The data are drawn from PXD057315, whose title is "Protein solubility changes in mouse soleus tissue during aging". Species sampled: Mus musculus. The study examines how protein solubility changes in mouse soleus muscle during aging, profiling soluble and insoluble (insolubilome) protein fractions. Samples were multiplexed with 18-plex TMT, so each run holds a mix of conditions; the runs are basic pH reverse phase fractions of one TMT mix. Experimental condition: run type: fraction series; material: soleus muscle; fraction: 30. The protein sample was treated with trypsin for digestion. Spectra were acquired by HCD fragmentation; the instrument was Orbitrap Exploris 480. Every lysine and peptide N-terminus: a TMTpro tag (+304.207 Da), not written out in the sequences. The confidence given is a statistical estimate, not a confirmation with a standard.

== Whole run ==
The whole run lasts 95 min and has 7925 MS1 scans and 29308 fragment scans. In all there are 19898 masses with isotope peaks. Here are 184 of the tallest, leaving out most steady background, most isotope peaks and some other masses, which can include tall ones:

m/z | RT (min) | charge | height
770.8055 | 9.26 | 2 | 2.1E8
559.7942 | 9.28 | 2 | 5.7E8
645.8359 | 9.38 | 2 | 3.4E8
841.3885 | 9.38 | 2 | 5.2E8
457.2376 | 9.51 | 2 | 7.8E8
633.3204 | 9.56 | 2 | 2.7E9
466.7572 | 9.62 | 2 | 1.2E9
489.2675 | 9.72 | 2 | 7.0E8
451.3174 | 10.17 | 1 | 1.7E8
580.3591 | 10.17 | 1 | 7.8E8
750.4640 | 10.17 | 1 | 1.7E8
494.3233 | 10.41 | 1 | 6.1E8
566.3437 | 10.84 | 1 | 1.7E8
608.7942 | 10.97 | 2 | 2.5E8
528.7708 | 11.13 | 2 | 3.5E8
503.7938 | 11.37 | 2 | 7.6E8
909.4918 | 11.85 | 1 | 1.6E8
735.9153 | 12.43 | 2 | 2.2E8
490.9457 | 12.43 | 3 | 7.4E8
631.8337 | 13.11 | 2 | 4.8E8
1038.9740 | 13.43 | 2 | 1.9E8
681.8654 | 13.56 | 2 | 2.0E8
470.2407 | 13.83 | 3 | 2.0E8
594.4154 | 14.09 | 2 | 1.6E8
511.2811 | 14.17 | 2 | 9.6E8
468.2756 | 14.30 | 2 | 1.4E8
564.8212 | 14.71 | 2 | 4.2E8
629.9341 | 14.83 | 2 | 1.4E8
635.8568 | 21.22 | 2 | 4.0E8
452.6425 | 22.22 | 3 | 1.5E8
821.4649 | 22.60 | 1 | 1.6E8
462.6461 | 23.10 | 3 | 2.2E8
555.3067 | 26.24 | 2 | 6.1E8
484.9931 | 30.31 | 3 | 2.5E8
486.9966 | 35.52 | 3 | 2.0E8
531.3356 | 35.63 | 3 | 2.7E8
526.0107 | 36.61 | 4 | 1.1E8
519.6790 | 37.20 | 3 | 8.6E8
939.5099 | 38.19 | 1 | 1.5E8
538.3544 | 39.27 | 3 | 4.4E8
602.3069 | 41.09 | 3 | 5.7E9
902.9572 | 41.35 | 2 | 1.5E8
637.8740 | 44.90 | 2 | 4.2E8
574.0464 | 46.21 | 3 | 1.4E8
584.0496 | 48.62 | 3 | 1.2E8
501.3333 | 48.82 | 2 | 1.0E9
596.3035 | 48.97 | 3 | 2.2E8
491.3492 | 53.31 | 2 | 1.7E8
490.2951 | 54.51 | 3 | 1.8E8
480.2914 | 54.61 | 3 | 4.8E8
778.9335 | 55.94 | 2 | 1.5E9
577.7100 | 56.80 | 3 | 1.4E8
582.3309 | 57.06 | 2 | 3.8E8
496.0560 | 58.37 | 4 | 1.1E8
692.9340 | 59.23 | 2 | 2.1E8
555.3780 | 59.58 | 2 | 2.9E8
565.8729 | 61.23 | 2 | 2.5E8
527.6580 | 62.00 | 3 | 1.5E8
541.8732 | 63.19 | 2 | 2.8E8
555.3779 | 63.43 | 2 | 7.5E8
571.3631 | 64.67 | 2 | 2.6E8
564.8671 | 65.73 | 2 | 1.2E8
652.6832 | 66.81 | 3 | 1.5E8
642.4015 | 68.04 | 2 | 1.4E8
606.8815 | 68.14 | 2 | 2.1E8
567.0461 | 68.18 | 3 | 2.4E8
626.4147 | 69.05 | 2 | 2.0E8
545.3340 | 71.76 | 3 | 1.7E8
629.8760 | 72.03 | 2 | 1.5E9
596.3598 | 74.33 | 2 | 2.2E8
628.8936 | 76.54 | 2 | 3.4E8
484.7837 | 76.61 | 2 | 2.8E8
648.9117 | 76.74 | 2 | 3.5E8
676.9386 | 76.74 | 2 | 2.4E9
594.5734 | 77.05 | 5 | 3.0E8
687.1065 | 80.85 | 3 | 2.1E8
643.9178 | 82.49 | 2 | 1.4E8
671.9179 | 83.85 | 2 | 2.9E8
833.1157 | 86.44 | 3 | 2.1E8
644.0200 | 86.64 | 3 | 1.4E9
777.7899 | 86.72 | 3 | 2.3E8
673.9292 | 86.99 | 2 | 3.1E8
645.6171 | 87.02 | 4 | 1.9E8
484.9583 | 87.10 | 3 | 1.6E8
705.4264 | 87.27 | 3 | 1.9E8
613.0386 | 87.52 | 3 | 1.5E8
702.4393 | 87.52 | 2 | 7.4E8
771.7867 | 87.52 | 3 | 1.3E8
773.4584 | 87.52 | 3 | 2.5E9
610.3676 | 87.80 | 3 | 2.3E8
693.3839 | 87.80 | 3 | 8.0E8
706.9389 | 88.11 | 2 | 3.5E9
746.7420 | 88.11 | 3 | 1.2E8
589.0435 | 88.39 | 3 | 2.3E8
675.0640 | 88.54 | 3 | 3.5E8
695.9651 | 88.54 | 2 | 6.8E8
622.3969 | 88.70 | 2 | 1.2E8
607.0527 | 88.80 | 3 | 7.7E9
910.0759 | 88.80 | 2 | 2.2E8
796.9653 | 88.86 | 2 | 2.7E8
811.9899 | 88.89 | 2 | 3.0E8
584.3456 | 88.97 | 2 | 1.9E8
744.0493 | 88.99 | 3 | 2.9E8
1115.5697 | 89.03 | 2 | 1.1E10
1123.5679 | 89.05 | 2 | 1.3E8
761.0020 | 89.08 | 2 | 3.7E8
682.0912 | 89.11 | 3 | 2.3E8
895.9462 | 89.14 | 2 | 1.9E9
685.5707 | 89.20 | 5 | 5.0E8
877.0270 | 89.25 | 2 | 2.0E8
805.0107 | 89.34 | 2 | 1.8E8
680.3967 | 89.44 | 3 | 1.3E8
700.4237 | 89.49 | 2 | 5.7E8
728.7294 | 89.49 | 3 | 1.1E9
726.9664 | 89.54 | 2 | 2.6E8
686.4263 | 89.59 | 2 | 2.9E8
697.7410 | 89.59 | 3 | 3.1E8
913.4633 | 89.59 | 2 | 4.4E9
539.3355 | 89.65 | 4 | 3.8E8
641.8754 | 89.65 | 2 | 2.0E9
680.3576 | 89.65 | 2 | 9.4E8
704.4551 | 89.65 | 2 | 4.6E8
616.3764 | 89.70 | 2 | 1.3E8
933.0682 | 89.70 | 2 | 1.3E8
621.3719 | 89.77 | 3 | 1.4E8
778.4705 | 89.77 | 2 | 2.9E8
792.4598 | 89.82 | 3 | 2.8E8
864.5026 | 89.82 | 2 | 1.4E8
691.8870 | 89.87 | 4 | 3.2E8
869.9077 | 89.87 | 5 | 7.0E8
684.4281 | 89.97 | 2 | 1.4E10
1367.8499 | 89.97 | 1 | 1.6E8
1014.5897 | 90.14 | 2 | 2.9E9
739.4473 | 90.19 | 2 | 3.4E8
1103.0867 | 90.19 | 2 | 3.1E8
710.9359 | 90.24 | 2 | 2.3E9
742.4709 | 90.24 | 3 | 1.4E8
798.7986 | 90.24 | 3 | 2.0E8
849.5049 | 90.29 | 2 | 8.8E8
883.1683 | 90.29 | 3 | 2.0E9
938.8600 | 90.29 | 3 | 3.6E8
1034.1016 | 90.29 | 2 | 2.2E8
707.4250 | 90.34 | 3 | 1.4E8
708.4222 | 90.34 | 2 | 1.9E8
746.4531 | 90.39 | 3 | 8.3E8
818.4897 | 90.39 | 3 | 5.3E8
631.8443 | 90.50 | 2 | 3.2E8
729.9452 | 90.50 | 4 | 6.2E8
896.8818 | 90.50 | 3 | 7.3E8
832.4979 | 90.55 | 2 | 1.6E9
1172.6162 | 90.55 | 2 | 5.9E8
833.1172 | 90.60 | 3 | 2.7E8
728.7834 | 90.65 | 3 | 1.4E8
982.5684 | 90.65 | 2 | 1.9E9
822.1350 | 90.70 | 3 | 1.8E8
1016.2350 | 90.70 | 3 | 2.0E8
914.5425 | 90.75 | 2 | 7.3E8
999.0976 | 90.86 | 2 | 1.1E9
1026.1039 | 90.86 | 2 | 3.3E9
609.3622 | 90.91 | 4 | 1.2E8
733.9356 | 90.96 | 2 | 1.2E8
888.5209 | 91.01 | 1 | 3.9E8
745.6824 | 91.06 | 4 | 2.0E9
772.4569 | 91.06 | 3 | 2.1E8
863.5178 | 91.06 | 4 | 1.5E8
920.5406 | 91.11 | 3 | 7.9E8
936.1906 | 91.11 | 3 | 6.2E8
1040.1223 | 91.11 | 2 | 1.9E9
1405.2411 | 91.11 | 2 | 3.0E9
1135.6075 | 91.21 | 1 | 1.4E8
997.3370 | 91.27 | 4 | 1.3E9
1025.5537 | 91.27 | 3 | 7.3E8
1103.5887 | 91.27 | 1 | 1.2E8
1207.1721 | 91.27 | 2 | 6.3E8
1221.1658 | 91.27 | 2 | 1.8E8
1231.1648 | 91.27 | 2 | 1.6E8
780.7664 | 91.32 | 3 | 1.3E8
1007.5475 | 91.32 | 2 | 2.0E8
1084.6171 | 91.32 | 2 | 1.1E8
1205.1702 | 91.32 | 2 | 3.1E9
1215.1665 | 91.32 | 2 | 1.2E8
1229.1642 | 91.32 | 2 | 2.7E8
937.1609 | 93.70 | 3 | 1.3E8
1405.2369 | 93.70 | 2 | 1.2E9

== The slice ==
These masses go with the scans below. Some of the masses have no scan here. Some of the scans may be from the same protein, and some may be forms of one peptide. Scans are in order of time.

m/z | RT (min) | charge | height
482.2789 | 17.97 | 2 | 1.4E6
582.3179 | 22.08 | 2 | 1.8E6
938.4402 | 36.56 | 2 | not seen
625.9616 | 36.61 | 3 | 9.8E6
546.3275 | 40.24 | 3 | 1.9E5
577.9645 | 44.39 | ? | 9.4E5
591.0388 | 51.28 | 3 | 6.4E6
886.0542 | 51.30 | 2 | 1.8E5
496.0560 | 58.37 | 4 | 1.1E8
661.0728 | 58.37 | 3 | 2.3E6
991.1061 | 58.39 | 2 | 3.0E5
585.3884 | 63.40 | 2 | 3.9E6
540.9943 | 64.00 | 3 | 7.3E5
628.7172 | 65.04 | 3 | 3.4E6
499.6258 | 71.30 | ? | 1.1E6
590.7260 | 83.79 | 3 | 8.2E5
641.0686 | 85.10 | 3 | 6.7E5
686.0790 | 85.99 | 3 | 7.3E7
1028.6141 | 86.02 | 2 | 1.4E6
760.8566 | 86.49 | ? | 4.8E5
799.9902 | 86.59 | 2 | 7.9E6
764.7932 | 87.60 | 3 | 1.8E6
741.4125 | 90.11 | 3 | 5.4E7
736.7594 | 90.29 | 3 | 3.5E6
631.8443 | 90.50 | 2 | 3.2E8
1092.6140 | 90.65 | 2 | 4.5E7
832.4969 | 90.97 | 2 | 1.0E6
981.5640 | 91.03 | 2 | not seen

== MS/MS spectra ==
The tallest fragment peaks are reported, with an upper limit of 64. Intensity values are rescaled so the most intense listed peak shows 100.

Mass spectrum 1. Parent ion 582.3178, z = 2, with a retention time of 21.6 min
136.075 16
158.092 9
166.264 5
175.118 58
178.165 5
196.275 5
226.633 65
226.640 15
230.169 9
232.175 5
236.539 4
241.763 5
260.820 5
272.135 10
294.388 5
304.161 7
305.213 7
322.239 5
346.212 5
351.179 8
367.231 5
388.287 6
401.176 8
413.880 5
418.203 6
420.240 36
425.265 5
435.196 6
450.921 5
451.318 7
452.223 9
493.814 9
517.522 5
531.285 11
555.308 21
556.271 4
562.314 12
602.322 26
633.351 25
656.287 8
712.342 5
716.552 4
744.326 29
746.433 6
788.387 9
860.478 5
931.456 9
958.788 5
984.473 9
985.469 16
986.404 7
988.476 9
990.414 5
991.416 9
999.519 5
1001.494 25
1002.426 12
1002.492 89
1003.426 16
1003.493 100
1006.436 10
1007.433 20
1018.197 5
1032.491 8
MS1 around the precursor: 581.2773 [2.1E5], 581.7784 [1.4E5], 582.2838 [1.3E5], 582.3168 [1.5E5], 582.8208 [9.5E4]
Peptide: AGEALNER (secure)
Peak labels: y_1 (175.118), y_5 (602.322), b_4 (633.351), b_3 (562.314), y_4 (531.285), y_7 (788.387), y_1-17 (158.092), y_3-17 (401.176), y_2 (304.161), tag ion (305.213), b_5 (746.433), y_3 (418.203), b_6 (860.478)

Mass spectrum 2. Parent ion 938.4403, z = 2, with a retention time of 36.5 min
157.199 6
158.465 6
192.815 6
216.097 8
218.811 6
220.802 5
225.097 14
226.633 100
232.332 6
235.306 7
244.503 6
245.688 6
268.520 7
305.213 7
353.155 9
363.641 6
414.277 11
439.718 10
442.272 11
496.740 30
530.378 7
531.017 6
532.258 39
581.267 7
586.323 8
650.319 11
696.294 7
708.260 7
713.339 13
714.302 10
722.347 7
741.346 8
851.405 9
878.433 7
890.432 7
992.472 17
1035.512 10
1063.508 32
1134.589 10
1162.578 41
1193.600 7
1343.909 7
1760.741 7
Peptide: HGSYENAVHSGALDD (secure)
Peak labels: b_8 (1162.578), b_7(2+) (532.258), b_7 (1063.508), b_6 (992.472), b_11-18(2+) (713.339), b_9(2+) (650.319), b_1 (442.272), a_1 (414.277), y_7 (714.302), a_7 (1035.512), a_8 (1134.589), internal-HSGA (353.155), b_3 (586.323), internal-SGA (216.097), b_5 (878.433), tag ion (305.213), y_7-18 (696.294), b_11(2+) (722.347)

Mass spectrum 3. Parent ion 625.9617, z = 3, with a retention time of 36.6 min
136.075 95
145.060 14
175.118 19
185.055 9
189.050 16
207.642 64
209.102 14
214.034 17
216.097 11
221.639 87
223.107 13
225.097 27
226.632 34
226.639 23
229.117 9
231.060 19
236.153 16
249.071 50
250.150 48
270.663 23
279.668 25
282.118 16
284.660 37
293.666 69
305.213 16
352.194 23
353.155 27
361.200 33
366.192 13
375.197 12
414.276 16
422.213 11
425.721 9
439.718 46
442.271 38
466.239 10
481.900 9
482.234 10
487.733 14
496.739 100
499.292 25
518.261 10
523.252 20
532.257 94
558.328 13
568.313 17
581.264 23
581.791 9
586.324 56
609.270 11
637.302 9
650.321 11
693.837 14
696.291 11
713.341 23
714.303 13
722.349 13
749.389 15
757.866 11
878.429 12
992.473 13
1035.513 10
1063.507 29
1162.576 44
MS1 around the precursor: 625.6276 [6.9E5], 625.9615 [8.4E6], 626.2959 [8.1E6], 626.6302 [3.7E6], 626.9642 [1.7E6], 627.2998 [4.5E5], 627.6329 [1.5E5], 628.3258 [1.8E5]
Same neutral mass as scan 2, at another charge and at about the same time. The peaks in common include scan 2's b_5, b_6, b_7, b_7(2+), b_8, b_9(2+), b_11(2+) and y_7.
Peptide: HGSYENAVHSGALDD (secure)
Peak labels: b_6(2+) (496.739), imm. Y (136.075), b_7(2+) (532.257), b_1(2+) (221.639), b_3(2+) (293.666), b_3 (586.324), y_2 (249.071), b_2(2+) (250.150), b_5(2+) (439.718), b_8 (1162.576), b_1 (442.271), b_3-18(2+) (284.660), b_7 (1063.507), internal-HSGA (353.155), internal-HS (225.097), b_2 (499.292), b_11-18(2+) (713.341), b_7-18(2+) (523.252), y_2-18 (231.060), b_3-18 (568.313), tag ion (305.213), internal-HSG (282.118), a_1 (414.276), b_4 (749.389), b_6-18(2+) (487.733), internal-GS (145.060), b_10(2+) (693.837), b_4-18(2+) (366.192), b_11(2+) (722.349), a_3 (558.328), y_7 (714.303), b_6 (992.473), b_4(2+) (375.197), b_5 (878.429), b_9(2+) (650.321), internal-NAVH (422.213), y_7-18 (696.291), internal-SGA (216.097), b_12(2+) (757.866), a_7 (1035.513), internal-LD (229.117), b_8(2+) (581.791)

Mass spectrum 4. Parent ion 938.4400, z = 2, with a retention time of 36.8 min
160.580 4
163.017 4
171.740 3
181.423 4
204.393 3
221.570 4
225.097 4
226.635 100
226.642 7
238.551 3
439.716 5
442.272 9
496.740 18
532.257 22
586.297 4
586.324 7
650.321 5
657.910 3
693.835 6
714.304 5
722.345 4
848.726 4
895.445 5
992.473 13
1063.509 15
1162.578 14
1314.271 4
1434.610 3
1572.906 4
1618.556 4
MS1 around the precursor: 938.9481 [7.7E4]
The same precursor as scan 2 and at about the same time. Shared peaks include scan 2's b_3, b_6, b_7, b_7(2+), b_8, b_9(2+), b_11(2+) and y_7.
Peptide: HGSYENAVHSGALDD (secure)
Peak labels: b_7(2+) (532.257), b_7 (1063.509), b_8 (1162.578), b_6 (992.473), b_1 (442.272), b_3 (586.324), b_10(2+) (693.835), b_9(2+) (650.321), y_7 (714.304), b_11(2+) (722.345), y_14 (1434.610)

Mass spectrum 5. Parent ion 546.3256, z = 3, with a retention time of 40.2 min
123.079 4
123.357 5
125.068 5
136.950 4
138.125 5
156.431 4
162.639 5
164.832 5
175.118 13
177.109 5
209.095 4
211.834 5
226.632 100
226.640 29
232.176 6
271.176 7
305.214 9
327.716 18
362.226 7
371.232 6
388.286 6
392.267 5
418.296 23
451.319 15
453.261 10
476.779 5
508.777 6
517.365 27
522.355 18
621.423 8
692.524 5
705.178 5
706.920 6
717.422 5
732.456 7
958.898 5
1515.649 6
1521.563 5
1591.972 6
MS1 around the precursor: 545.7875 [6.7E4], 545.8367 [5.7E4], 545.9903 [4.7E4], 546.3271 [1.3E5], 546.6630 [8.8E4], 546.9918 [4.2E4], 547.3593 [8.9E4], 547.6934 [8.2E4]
Peptide: LVHSM[+15.9949]QVAK (secure)
Peak labels: b_2 (517.365), b_1 (418.296), y_2 (522.355), b_3(2+) (327.716), y_1 (451.319), tag ion (305.214), y_3 (621.423), y_4-17 (732.456), b_4-18(2+) (362.226), b_4(2+) (371.232), b_6(2+) (508.777)

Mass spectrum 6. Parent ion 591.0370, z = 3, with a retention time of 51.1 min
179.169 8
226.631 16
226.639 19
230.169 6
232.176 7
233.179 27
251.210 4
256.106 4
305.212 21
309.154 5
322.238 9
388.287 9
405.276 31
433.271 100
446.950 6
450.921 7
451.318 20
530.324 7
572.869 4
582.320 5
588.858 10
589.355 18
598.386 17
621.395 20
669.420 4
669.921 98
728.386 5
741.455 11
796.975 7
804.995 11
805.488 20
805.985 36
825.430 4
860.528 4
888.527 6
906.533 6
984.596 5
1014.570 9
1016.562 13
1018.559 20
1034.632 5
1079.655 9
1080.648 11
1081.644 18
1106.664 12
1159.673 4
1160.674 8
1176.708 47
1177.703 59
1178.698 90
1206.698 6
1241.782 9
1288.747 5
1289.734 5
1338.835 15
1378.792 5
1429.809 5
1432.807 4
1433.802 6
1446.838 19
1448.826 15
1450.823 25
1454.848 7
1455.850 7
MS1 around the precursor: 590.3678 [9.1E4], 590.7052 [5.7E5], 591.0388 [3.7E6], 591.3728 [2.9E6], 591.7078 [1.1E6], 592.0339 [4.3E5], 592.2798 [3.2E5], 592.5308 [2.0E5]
Peptide: QPPNKFK (secure)
Peak labels: b_1 (433.271), y_6(2+) (669.921), a_1 (405.276), tag ion (305.212), y_5(2+) (621.395), y_1 (451.318), y_2 (598.386), y_6 (1338.835), internal-PPNK (741.455), y_5 (1241.782), b_2 (530.324), y_6(3+) (446.950), internal-PPNKF (888.527), internal-PPN (309.154), y_4(2+) (572.869)

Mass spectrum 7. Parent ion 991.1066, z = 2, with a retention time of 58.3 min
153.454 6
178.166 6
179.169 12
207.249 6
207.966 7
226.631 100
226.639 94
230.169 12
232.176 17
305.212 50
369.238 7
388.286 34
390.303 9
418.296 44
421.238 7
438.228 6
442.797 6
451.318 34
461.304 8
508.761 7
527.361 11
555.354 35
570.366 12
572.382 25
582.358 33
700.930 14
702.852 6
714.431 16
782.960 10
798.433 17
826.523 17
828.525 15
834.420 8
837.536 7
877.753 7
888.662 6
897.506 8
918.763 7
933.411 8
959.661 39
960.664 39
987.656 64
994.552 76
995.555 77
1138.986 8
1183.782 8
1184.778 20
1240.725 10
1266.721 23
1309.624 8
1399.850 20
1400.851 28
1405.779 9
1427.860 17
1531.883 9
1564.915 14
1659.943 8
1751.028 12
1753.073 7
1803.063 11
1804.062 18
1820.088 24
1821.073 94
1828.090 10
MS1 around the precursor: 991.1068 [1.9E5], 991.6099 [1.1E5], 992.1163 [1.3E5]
Peptide: LHKPVTDMK (secure)
Peak labels: y_6+i (995.555), y_6 (994.552), b_3 (987.656), tag ion (305.212), b_1 (418.296), a_3+i (960.664), a_3 (959.661), b_2 (555.354), y_1 (451.318), y_2 (582.358), b_7+i (1400.851), b_7 (1399.850), y_4 (798.433), a_2 (527.361), a_1 (390.303), y_5 (897.506), b_5 (1183.782)

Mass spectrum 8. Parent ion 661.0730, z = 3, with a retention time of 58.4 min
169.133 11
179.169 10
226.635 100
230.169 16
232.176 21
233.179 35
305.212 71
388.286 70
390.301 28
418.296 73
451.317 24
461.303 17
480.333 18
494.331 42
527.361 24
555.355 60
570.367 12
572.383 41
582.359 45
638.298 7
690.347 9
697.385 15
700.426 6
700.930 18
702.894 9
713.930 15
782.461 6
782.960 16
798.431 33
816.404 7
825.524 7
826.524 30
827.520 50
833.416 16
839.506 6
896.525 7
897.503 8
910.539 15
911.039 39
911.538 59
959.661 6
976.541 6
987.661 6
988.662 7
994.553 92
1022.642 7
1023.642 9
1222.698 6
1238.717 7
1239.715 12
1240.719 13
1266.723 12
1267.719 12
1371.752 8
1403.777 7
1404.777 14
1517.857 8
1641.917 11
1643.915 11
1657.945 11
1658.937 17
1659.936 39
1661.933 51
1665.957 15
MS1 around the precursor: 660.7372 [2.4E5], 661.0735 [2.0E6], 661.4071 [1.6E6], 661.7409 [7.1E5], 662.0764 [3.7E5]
The same neutral mass as scan 7, at another charge and at about the same time. The peaks in common include that scan's b_1, b_2, b_3, y_1, y_2, y_4, y_5 and y_6.
Peptide: LHKPVTDMK (secure)
Peak labels: y_6 (994.553), b_1 (418.296), tag ion (305.212), b_2 (555.355), y_2 (582.359), b_3(2+) (494.331), y_4 (798.431), a_1 (390.301), y_1 (451.317), a_2 (527.361), y_7(2+) (713.930), y_3 (697.385), y_5 (897.503), b_3+i (988.662), b_3 (987.661), a_3 (959.661), y_8(2+) (782.461), b_7(2+) (700.426), y_6-18 (976.541)

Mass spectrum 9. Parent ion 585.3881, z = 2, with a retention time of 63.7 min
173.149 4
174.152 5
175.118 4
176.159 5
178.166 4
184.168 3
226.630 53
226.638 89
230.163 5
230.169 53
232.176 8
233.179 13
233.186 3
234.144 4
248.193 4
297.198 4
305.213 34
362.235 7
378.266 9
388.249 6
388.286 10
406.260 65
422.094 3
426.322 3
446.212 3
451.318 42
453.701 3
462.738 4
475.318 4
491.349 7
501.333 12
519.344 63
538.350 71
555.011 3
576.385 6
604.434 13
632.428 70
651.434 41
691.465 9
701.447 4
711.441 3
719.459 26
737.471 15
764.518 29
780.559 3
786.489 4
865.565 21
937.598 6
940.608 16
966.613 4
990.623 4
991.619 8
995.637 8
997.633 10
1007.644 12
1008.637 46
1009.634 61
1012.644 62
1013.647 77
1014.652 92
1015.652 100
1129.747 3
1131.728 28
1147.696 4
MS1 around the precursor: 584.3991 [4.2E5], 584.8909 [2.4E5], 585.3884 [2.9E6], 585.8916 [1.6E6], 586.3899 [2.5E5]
Peptide: TLLLLHR (probable)
Peak labels: b_3 (632.428), b_1 (406.260), b_2 (519.344), y_5 (651.434), tag ion (305.213), y_6 (764.518), a_3 (604.434), b_2-18 (501.333), a_1 (378.266), a_2 (491.349), parent-18(2+) (576.385), y_1 (175.118)

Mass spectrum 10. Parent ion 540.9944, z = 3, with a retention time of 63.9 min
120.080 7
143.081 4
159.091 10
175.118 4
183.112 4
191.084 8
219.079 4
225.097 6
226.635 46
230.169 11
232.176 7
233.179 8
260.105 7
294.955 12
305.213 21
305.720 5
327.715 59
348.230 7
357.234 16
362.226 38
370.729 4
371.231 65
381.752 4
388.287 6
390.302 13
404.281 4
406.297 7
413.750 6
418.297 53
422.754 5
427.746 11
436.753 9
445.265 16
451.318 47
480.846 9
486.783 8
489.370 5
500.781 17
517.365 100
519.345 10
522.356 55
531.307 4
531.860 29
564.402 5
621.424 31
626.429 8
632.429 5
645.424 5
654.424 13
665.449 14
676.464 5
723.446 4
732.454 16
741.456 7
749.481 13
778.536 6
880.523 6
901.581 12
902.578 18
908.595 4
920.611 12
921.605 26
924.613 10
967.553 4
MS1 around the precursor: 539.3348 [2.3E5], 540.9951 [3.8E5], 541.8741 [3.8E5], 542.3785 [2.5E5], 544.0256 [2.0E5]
Against scan 5, this peptide measures about 15.99 Da lighter. Shared peaks include scan 5's b_1, b_2, b_3(2+), b_4(2+), y_1, y_2 and y_3. Shifted by that mass, divided by the ion's charge: that scan's b_6(2+) to 500.781.
Peptide: LVHSMQVAK (secure)
Peak labels: b_2 (517.365), b_4(2+) (371.231), b_3(2+) (327.715), y_2 (522.356), b_1 (418.297), y_1 (451.318), b_4-18(2+) (362.226), y_3 (621.424), tag ion (305.213), b_6(2+) (500.781), y_4-17 (732.454), b_3 (654.424), y_4 (749.481), a_1 (390.302), b_5-18(2+) (427.746), b_5(2+) (436.753), a_3 (626.429), internal-SM-28 (191.084), b_4 (741.456), internal-MQ (260.105), y_5 (880.523), internal-HS (225.097), a_2 (489.370), b_4-18 (723.446), internal-SM (219.079), y_6 (967.553)

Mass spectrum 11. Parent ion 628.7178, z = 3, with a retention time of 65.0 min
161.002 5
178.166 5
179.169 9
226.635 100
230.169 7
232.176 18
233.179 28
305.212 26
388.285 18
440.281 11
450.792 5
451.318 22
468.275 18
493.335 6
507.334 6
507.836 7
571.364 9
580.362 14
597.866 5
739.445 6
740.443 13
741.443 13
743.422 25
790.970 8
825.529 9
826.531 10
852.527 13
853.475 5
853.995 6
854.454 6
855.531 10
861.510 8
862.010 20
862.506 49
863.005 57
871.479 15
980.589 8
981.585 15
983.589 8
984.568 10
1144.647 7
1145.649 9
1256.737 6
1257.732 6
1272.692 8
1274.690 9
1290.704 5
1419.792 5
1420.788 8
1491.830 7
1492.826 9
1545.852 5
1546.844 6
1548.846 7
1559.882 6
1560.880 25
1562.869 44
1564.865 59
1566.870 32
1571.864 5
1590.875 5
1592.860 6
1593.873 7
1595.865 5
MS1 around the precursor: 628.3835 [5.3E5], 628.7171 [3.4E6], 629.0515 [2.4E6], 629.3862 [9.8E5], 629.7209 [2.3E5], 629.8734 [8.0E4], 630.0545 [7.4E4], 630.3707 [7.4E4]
Peptide: YKIQYEK (secure)
Peak labels: tag ion (305.212), y_3 (743.422), y_1 (451.318), b_1 (468.275), y_4 (871.479), y_2 (580.362), a_1 (440.281), y_5 (984.568), b_4(2+) (571.364), b_3(2+)+i (507.836), y_4-17 (854.454), b_3(2+) (507.334), b_2(2+) (450.792), y_4-18 (853.475)

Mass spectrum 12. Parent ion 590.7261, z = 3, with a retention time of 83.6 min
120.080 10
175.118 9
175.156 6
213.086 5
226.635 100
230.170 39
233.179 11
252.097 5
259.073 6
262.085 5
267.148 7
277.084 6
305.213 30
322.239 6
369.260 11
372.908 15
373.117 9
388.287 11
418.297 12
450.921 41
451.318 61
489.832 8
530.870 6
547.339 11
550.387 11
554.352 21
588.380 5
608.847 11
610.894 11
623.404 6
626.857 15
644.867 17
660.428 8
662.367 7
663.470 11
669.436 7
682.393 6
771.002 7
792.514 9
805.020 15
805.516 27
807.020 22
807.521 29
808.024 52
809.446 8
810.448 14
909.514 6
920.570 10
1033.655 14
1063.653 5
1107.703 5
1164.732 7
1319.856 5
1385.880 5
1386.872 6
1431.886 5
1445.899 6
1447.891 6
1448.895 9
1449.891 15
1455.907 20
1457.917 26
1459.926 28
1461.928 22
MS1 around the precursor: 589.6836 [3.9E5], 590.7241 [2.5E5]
Peptide: KLQELVK (secure)
Peak labels: y_1 (451.318), tag ion (305.213), b_4(2+) (554.352), y_6 (1033.655), y_2 (550.387), b_1(2+) (369.260), y_3 (663.470), b_5(2+) (610.894), y_5 (920.570), y_4 (792.514), b_3(2+) (489.832), b_6(2+) (660.428), b_4 (1107.703), b_6 (1319.856)

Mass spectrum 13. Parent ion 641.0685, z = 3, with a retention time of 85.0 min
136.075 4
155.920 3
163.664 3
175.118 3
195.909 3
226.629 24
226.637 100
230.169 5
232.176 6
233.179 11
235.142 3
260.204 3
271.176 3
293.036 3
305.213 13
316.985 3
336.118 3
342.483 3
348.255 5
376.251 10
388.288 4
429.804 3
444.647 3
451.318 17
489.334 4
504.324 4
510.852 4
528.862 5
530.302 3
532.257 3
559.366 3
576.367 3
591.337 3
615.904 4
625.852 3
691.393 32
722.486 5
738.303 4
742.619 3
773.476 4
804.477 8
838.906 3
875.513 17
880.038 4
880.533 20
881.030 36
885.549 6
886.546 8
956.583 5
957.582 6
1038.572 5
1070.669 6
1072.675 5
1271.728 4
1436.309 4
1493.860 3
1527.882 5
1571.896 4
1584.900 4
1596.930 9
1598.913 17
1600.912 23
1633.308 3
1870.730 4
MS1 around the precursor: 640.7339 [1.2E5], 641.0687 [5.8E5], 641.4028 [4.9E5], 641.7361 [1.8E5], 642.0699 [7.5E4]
Peptide: ALSDIAYKK (secure)
Peak labels: b_4 (691.393), y_1 (451.318), b_6 (875.513), tag ion (305.213), b_1 (376.251), b_5 (804.477), a_1 (348.255), b_7 (1038.572), b_2 (489.334), y_8(2+) (773.476), imm. Y (136.075), y_5(2+) (615.904), y_4(2+) (559.366), b_3 (576.367)

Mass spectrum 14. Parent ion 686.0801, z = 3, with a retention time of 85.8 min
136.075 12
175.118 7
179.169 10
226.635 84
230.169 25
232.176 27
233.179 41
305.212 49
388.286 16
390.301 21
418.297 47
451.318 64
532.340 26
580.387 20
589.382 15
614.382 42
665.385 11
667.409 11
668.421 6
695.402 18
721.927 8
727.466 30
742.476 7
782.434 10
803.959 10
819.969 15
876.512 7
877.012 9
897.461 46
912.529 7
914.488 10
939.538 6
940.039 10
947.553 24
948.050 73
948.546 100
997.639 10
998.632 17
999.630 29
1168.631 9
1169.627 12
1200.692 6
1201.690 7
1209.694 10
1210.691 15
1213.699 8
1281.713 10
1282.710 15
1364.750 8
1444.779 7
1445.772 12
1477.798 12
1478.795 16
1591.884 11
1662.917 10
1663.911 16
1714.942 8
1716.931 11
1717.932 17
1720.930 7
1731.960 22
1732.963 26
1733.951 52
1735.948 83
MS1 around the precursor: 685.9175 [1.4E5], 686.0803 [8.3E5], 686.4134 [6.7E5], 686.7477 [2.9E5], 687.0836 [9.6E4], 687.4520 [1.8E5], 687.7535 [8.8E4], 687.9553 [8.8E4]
Peptide: INYSDKLYK (secure)
Peak labels: y_1 (451.318), tag ion (305.212), b_1 (418.297), b_5 (897.461), y_2 (614.382), y_3 (727.466), b_2 (532.340), a_1 (390.301), y_4(2+) (580.387), b_3 (695.402), y_8(2+) (819.969), imm. Y (136.075), b_6(2+) (665.385), a_3 (667.409), b_4 (782.434), b_7(2+) (721.927)

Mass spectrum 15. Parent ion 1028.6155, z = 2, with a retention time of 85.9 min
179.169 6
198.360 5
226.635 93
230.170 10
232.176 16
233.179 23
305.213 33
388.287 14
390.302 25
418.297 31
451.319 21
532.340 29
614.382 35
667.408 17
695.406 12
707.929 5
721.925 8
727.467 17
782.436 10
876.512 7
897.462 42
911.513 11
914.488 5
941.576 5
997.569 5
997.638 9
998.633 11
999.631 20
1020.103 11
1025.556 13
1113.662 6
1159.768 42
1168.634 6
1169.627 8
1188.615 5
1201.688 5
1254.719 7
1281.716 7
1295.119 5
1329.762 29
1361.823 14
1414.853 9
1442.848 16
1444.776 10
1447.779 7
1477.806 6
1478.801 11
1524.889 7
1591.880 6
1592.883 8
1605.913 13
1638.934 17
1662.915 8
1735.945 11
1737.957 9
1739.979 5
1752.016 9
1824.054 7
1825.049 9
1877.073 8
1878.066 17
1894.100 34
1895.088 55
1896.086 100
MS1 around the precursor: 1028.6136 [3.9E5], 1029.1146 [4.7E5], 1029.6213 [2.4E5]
The same neutral mass as scan 14, in a different charge state and at about the same time. Recurring here: that scan's b_2, b_3, b_4, b_5, b_7(2+), y_1, y_2 and y_3.
Peptide: INYSDKLYK (secure)
Peak labels: y_4 (1159.768), b_5 (897.462), y_2 (614.382), tag ion (305.213), b_1 (418.297), b_2 (532.340), b_6 (1329.762), a_1 (390.302), y_1 (451.319), y_3 (727.467), a_3 (667.408), y_8 (1638.934), b_7 (1442.848), y_6 (1361.823), b_8 (1605.913), b_3 (695.406), parent-17(2+) (1020.103), b_4 (782.436), a_7 (1414.853), b_7(2+) (721.925), y_7 (1524.889)

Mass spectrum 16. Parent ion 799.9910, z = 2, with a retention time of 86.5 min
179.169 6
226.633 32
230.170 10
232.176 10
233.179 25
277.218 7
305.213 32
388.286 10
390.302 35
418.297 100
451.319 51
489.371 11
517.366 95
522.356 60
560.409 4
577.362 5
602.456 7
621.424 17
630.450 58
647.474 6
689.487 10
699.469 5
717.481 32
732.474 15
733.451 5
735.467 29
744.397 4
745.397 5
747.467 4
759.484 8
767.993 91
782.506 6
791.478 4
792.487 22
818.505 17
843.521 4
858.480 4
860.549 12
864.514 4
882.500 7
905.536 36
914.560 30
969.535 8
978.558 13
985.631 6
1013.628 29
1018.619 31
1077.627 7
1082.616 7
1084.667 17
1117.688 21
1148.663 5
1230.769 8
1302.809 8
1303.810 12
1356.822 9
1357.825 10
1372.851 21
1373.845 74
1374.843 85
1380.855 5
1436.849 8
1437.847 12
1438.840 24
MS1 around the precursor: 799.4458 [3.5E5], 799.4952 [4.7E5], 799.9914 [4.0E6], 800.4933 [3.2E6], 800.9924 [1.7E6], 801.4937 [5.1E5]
Peptide: LVLSM[+15.9949]NVAK (secure)
Peak labels: b_1 (418.297), b_2 (517.366), parent-64(2+) (767.993), y_2 (522.356), b_3 (630.450), y_1 (451.319), y_6-64 (905.536), a_1 (390.302), tag ion (305.213), b_4 (717.481), y_7-64 (1018.619), b_6-64 (914.560), y_4 (735.467), b_7-64 (1013.628), y_8-64 (1117.688), y_5-64 (818.505), b_8-64 (1084.667), y_3 (621.424), b_6 (978.558), a_2 (489.371), a_4 (689.487), y_6 (969.535), a_3 (602.456), b_7 (1077.627), y_7 (1082.616), y_5 (882.500), b_8 (1148.663), b_4-18 (699.469), parent-17(2+) (791.478), b_5 (864.514)

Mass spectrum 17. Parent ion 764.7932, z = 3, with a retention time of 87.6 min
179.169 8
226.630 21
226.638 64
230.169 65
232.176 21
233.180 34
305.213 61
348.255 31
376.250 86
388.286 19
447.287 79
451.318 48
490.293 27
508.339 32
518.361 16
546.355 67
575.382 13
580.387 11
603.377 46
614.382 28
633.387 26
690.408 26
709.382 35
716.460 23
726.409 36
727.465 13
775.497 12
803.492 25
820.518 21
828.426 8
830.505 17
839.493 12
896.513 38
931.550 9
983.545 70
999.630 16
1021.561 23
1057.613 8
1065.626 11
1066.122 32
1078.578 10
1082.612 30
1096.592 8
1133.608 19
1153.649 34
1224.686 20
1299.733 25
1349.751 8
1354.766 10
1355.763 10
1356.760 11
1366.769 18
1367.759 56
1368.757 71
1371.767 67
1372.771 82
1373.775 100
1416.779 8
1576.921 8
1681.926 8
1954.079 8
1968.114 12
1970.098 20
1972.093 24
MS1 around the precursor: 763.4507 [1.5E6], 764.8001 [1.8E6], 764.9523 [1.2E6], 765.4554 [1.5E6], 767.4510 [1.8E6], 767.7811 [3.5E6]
Peptide: ANLINTSDKLYK (secure)
Peak labels: b_1 (376.250), tag ion (305.213), y_1 (451.318), b_3 (603.377), a_1 (348.255), y_2 (614.382), b_2 (490.293), b_4 (716.460), b_8 (1133.608), b_5 (830.505), y_3 (727.465), a_3 (575.382), y_4(2+) (580.387), b_6 (931.550), y_8 (1576.921)

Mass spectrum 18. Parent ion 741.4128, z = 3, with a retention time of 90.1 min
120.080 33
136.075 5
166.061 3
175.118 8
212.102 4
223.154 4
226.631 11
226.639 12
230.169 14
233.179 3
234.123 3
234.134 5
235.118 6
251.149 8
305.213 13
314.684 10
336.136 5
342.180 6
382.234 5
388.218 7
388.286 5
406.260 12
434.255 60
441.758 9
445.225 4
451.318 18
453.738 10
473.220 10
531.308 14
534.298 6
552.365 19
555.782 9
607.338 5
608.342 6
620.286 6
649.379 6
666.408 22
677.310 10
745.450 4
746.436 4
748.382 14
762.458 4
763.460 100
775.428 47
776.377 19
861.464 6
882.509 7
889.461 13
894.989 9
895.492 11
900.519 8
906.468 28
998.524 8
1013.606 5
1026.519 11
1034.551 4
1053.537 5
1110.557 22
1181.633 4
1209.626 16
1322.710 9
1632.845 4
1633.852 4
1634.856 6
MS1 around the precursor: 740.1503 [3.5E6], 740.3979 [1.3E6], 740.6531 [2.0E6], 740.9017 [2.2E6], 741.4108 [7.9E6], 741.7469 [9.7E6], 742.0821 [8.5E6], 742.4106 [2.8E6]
Peptide: EPPFMFGVLHPNTK (secure)
Peak labels: y_4 (763.460), b_1 (434.255), b_4 (775.428), imm. F (120.080), b_5 (906.468), y_3 (666.408), b_7 (1110.557), y_2 (552.365), y_1 (451.318), b_8 (1209.626), b_2 (531.308), tag ion (305.213), a_1 (406.260), y_13(2+)+i (895.492), internal-PPFM (473.220), internal-PPFMFG (677.310), b_9 (1322.710), y_13(2+) (894.989), y_5-18(2+) (441.758), internal-LH (251.149), y_5 (900.519), y_5-18 (882.509), internal-PPFMF (620.286), y_3-17 (649.379), internal-PPF (342.180), internal-HP (235.118), b_6 (1053.537), internal-MFG (336.136), y_6 (1013.606), y_4(2+) (382.234), y_4-17 (746.436), internal-LH-28 (223.154), a_8 (1181.633), y_4-18 (745.450), internal-PN (212.102)

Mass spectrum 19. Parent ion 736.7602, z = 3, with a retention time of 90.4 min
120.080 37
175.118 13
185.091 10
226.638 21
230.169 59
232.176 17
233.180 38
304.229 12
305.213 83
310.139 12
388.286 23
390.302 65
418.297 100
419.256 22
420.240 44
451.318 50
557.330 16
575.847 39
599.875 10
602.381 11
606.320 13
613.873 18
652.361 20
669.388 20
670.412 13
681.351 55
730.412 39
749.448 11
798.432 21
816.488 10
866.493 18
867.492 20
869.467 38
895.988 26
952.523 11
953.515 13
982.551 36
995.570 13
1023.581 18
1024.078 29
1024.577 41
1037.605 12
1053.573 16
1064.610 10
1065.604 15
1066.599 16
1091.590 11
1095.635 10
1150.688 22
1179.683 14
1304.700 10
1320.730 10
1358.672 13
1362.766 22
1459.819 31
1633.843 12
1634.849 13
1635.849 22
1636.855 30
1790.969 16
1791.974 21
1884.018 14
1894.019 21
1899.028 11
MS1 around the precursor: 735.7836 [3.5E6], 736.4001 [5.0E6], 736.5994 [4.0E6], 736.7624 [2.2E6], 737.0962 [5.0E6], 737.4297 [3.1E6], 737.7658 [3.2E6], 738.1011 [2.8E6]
Peptide: IPSFPPDLGFPERK (secure)
Peak labels: b_1 (418.297), tag ion (305.213), a_1 (390.302), y_1 (451.318), y_7(2+) (575.847), y_10(2+) (730.412), imm. F (120.080), y_10 (1459.819), y_13(2+) (895.988), y_9 (1362.766), y_7 (1150.688), y_13+i (1791.974), y_13 (1790.969), y_6 (1037.605), internal-PPD (310.139), b_4 (749.448), b_3 (602.381), y_4-17 (816.488)

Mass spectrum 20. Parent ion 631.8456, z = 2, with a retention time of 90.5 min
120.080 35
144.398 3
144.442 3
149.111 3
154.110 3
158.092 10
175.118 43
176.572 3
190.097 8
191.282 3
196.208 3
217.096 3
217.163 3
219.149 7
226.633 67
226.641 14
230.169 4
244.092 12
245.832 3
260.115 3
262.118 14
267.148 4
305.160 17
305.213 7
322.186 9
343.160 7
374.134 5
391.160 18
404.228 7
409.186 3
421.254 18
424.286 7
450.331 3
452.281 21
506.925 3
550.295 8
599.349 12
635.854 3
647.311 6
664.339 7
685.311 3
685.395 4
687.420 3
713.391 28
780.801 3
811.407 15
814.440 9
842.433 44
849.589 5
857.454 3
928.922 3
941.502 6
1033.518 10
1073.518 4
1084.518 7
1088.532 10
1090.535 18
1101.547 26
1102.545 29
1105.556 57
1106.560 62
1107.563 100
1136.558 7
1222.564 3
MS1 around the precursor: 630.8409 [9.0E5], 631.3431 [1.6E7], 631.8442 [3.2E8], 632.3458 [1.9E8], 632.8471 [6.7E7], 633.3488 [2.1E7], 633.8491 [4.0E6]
Peptide: FFNEVFR (secure)
Peak labels: b_4 (842.433), y_1 (175.118), imm. F (120.080), b_3 (713.391), b_1 (452.281), internal-FNE (391.160), y_3 (421.254), y_2-17 (305.160), y_6 (811.407), b_2 (599.349), y_1-17 (158.092), y_2 (322.186), a_4 (814.440), y_4 (550.295), y_5 (664.339), a_1 (424.286), y_3-17 (404.228), internal-NEV (343.160), tag ion (305.213), b_5 (941.502), y_5-17 (647.311), a_3 (685.395)

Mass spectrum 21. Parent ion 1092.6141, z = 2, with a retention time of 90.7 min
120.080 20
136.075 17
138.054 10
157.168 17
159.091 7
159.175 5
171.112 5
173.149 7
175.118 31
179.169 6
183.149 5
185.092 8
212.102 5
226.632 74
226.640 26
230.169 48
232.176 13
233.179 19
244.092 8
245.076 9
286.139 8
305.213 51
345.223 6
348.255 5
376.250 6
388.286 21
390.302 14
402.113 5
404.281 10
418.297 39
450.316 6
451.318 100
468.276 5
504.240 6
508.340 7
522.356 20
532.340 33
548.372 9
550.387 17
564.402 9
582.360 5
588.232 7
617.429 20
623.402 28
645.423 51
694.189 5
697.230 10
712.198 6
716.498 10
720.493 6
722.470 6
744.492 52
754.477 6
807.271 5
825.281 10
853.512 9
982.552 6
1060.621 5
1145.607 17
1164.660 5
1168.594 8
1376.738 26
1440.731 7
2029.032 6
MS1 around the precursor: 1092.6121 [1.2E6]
Peptide: INIVPDM[+15.9949]VEMVTAK (secure)
Peak labels: y_1 (451.318), b_4 (744.492), b_3 (645.423), tag ion (305.213), b_1 (418.297), b_2 (532.340), y_3 (623.402), y_10-64 (1376.738), a_3 (617.429), y_2 (522.356), a_1 (390.302), a_4 (716.498), y_5 (853.512), y_10 (1440.731), internal-PDM[+15.9949]VE (588.232), y_6 (982.552), y_4 (722.470), parent-64(2+) (1060.621), y_8-64 (1164.660)

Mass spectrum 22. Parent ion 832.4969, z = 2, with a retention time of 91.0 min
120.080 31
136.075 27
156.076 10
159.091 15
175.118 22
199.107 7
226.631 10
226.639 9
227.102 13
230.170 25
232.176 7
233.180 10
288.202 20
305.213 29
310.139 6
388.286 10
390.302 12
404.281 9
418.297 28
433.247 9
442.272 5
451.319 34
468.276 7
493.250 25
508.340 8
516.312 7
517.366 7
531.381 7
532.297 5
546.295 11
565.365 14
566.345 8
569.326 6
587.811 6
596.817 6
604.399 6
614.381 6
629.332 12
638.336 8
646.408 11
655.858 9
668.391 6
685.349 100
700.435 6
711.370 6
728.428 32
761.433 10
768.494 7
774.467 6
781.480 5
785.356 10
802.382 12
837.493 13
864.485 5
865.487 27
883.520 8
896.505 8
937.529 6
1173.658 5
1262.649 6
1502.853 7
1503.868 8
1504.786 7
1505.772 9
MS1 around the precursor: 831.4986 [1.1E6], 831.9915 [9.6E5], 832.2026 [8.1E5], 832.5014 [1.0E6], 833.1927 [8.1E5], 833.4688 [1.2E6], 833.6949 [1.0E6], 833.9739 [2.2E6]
Peptide: ILDQYLYK (secure)
Peak labels: y_1 (451.319), tag ion (305.213), b_1 (418.297), imm. Y (136.075), a_1 (390.302), b_3 (646.408), b_2 (531.381), b_4 (774.467), y_2 (614.381), b_5 (937.529)

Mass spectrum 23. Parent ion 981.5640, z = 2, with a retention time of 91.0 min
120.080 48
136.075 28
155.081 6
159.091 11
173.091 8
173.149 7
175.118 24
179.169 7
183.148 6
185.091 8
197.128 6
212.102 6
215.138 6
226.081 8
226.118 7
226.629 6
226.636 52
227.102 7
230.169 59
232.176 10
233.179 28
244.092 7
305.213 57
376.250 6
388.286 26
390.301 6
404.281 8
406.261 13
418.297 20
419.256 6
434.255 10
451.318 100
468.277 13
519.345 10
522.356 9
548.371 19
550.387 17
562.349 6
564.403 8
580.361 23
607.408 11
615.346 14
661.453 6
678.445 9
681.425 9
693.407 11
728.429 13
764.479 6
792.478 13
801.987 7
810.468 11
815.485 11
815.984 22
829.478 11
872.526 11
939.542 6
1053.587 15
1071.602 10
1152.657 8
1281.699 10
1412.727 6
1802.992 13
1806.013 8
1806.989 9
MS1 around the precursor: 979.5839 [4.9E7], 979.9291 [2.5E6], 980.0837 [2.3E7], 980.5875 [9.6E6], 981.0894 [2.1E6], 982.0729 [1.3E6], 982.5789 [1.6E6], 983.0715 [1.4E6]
Peptide: TLSSVFNVEMVK (secure)
Peak labels: y_1 (451.318), tag ion (305.213), imm. F (120.080), y_2 (550.387), b_7 (1053.587), b_5 (792.478), b_1 (406.261), b_4 (693.407), y_4 (810.468), b_2 (519.345), b_9 (1281.699), y_3 (681.425), b_8 (1152.657), b_6 (939.542), a_5 (764.479), b_10 (1412.727)

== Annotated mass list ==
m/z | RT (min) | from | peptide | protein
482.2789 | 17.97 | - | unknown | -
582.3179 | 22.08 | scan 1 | AGEALNER | Neb
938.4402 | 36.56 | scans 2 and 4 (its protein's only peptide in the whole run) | HGSYENAVHSGALDD | Tcp1 (rests on one peptide)
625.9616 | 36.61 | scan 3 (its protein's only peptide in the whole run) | HGSYENAVHSGALDD | Tcp1 (rests on one peptide)
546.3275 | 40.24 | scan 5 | LVHSM[+15.9949]QVAK | Neb
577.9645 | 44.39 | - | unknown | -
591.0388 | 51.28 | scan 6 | QPPNKFK | Neb
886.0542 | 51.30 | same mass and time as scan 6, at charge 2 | QPPNKFK | Neb
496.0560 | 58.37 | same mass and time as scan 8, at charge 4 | LHKPVTDMK | Neb
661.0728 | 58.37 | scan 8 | LHKPVTDMK | Neb
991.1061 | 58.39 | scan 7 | LHKPVTDMK | Neb
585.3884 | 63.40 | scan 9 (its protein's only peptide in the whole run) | TLLLLHR | Gltpd2 (rests on one peptide)
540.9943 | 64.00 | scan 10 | LVHSMQVAK | Neb
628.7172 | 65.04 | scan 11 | YKIQYEK | Neb
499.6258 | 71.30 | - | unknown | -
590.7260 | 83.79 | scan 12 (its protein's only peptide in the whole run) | KLQELVK | Slain2 (rests on one peptide)
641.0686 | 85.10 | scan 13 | ALSDIAYKK | Neb
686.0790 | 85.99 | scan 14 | INYSDKLYK | Neb
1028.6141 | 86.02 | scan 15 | INYSDKLYK | Neb
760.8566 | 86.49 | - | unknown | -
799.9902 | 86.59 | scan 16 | LVLSM[+15.9949]NVAK | Neb
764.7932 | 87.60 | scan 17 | ANLINTSDKLYK | Neb
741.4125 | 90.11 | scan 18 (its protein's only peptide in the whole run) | EPPFMFGVLHPNTK | Apmap (rests on one peptide)
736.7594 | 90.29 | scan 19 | IPSFPPDLGFPERK | Ndufb7
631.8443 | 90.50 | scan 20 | FFNEVFR | Cpt2
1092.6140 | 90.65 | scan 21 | INIVPDM[+15.9949]VEMVTAK | Neb
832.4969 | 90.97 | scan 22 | ILDQYLYK | Neb
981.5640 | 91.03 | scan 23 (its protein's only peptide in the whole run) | TLSSVFNVEMVK | Atpaf1 (rests on one peptide)

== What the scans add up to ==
- Scans 1, 5, 6, 7, 8, 10, 11, 13, 14, 15, 16, 17, 21 and 22: 11 peptides of Nebulin (Neb, A0A571BF58). These scans cover residues 231-239, 1458-1465, 2082-2090, 2326-2334, 2500-2511, 3173-3179, 3718-3726, 4932-4939, 5513-5526, 5955-5961 and 6598-6606 of its 7523 residues.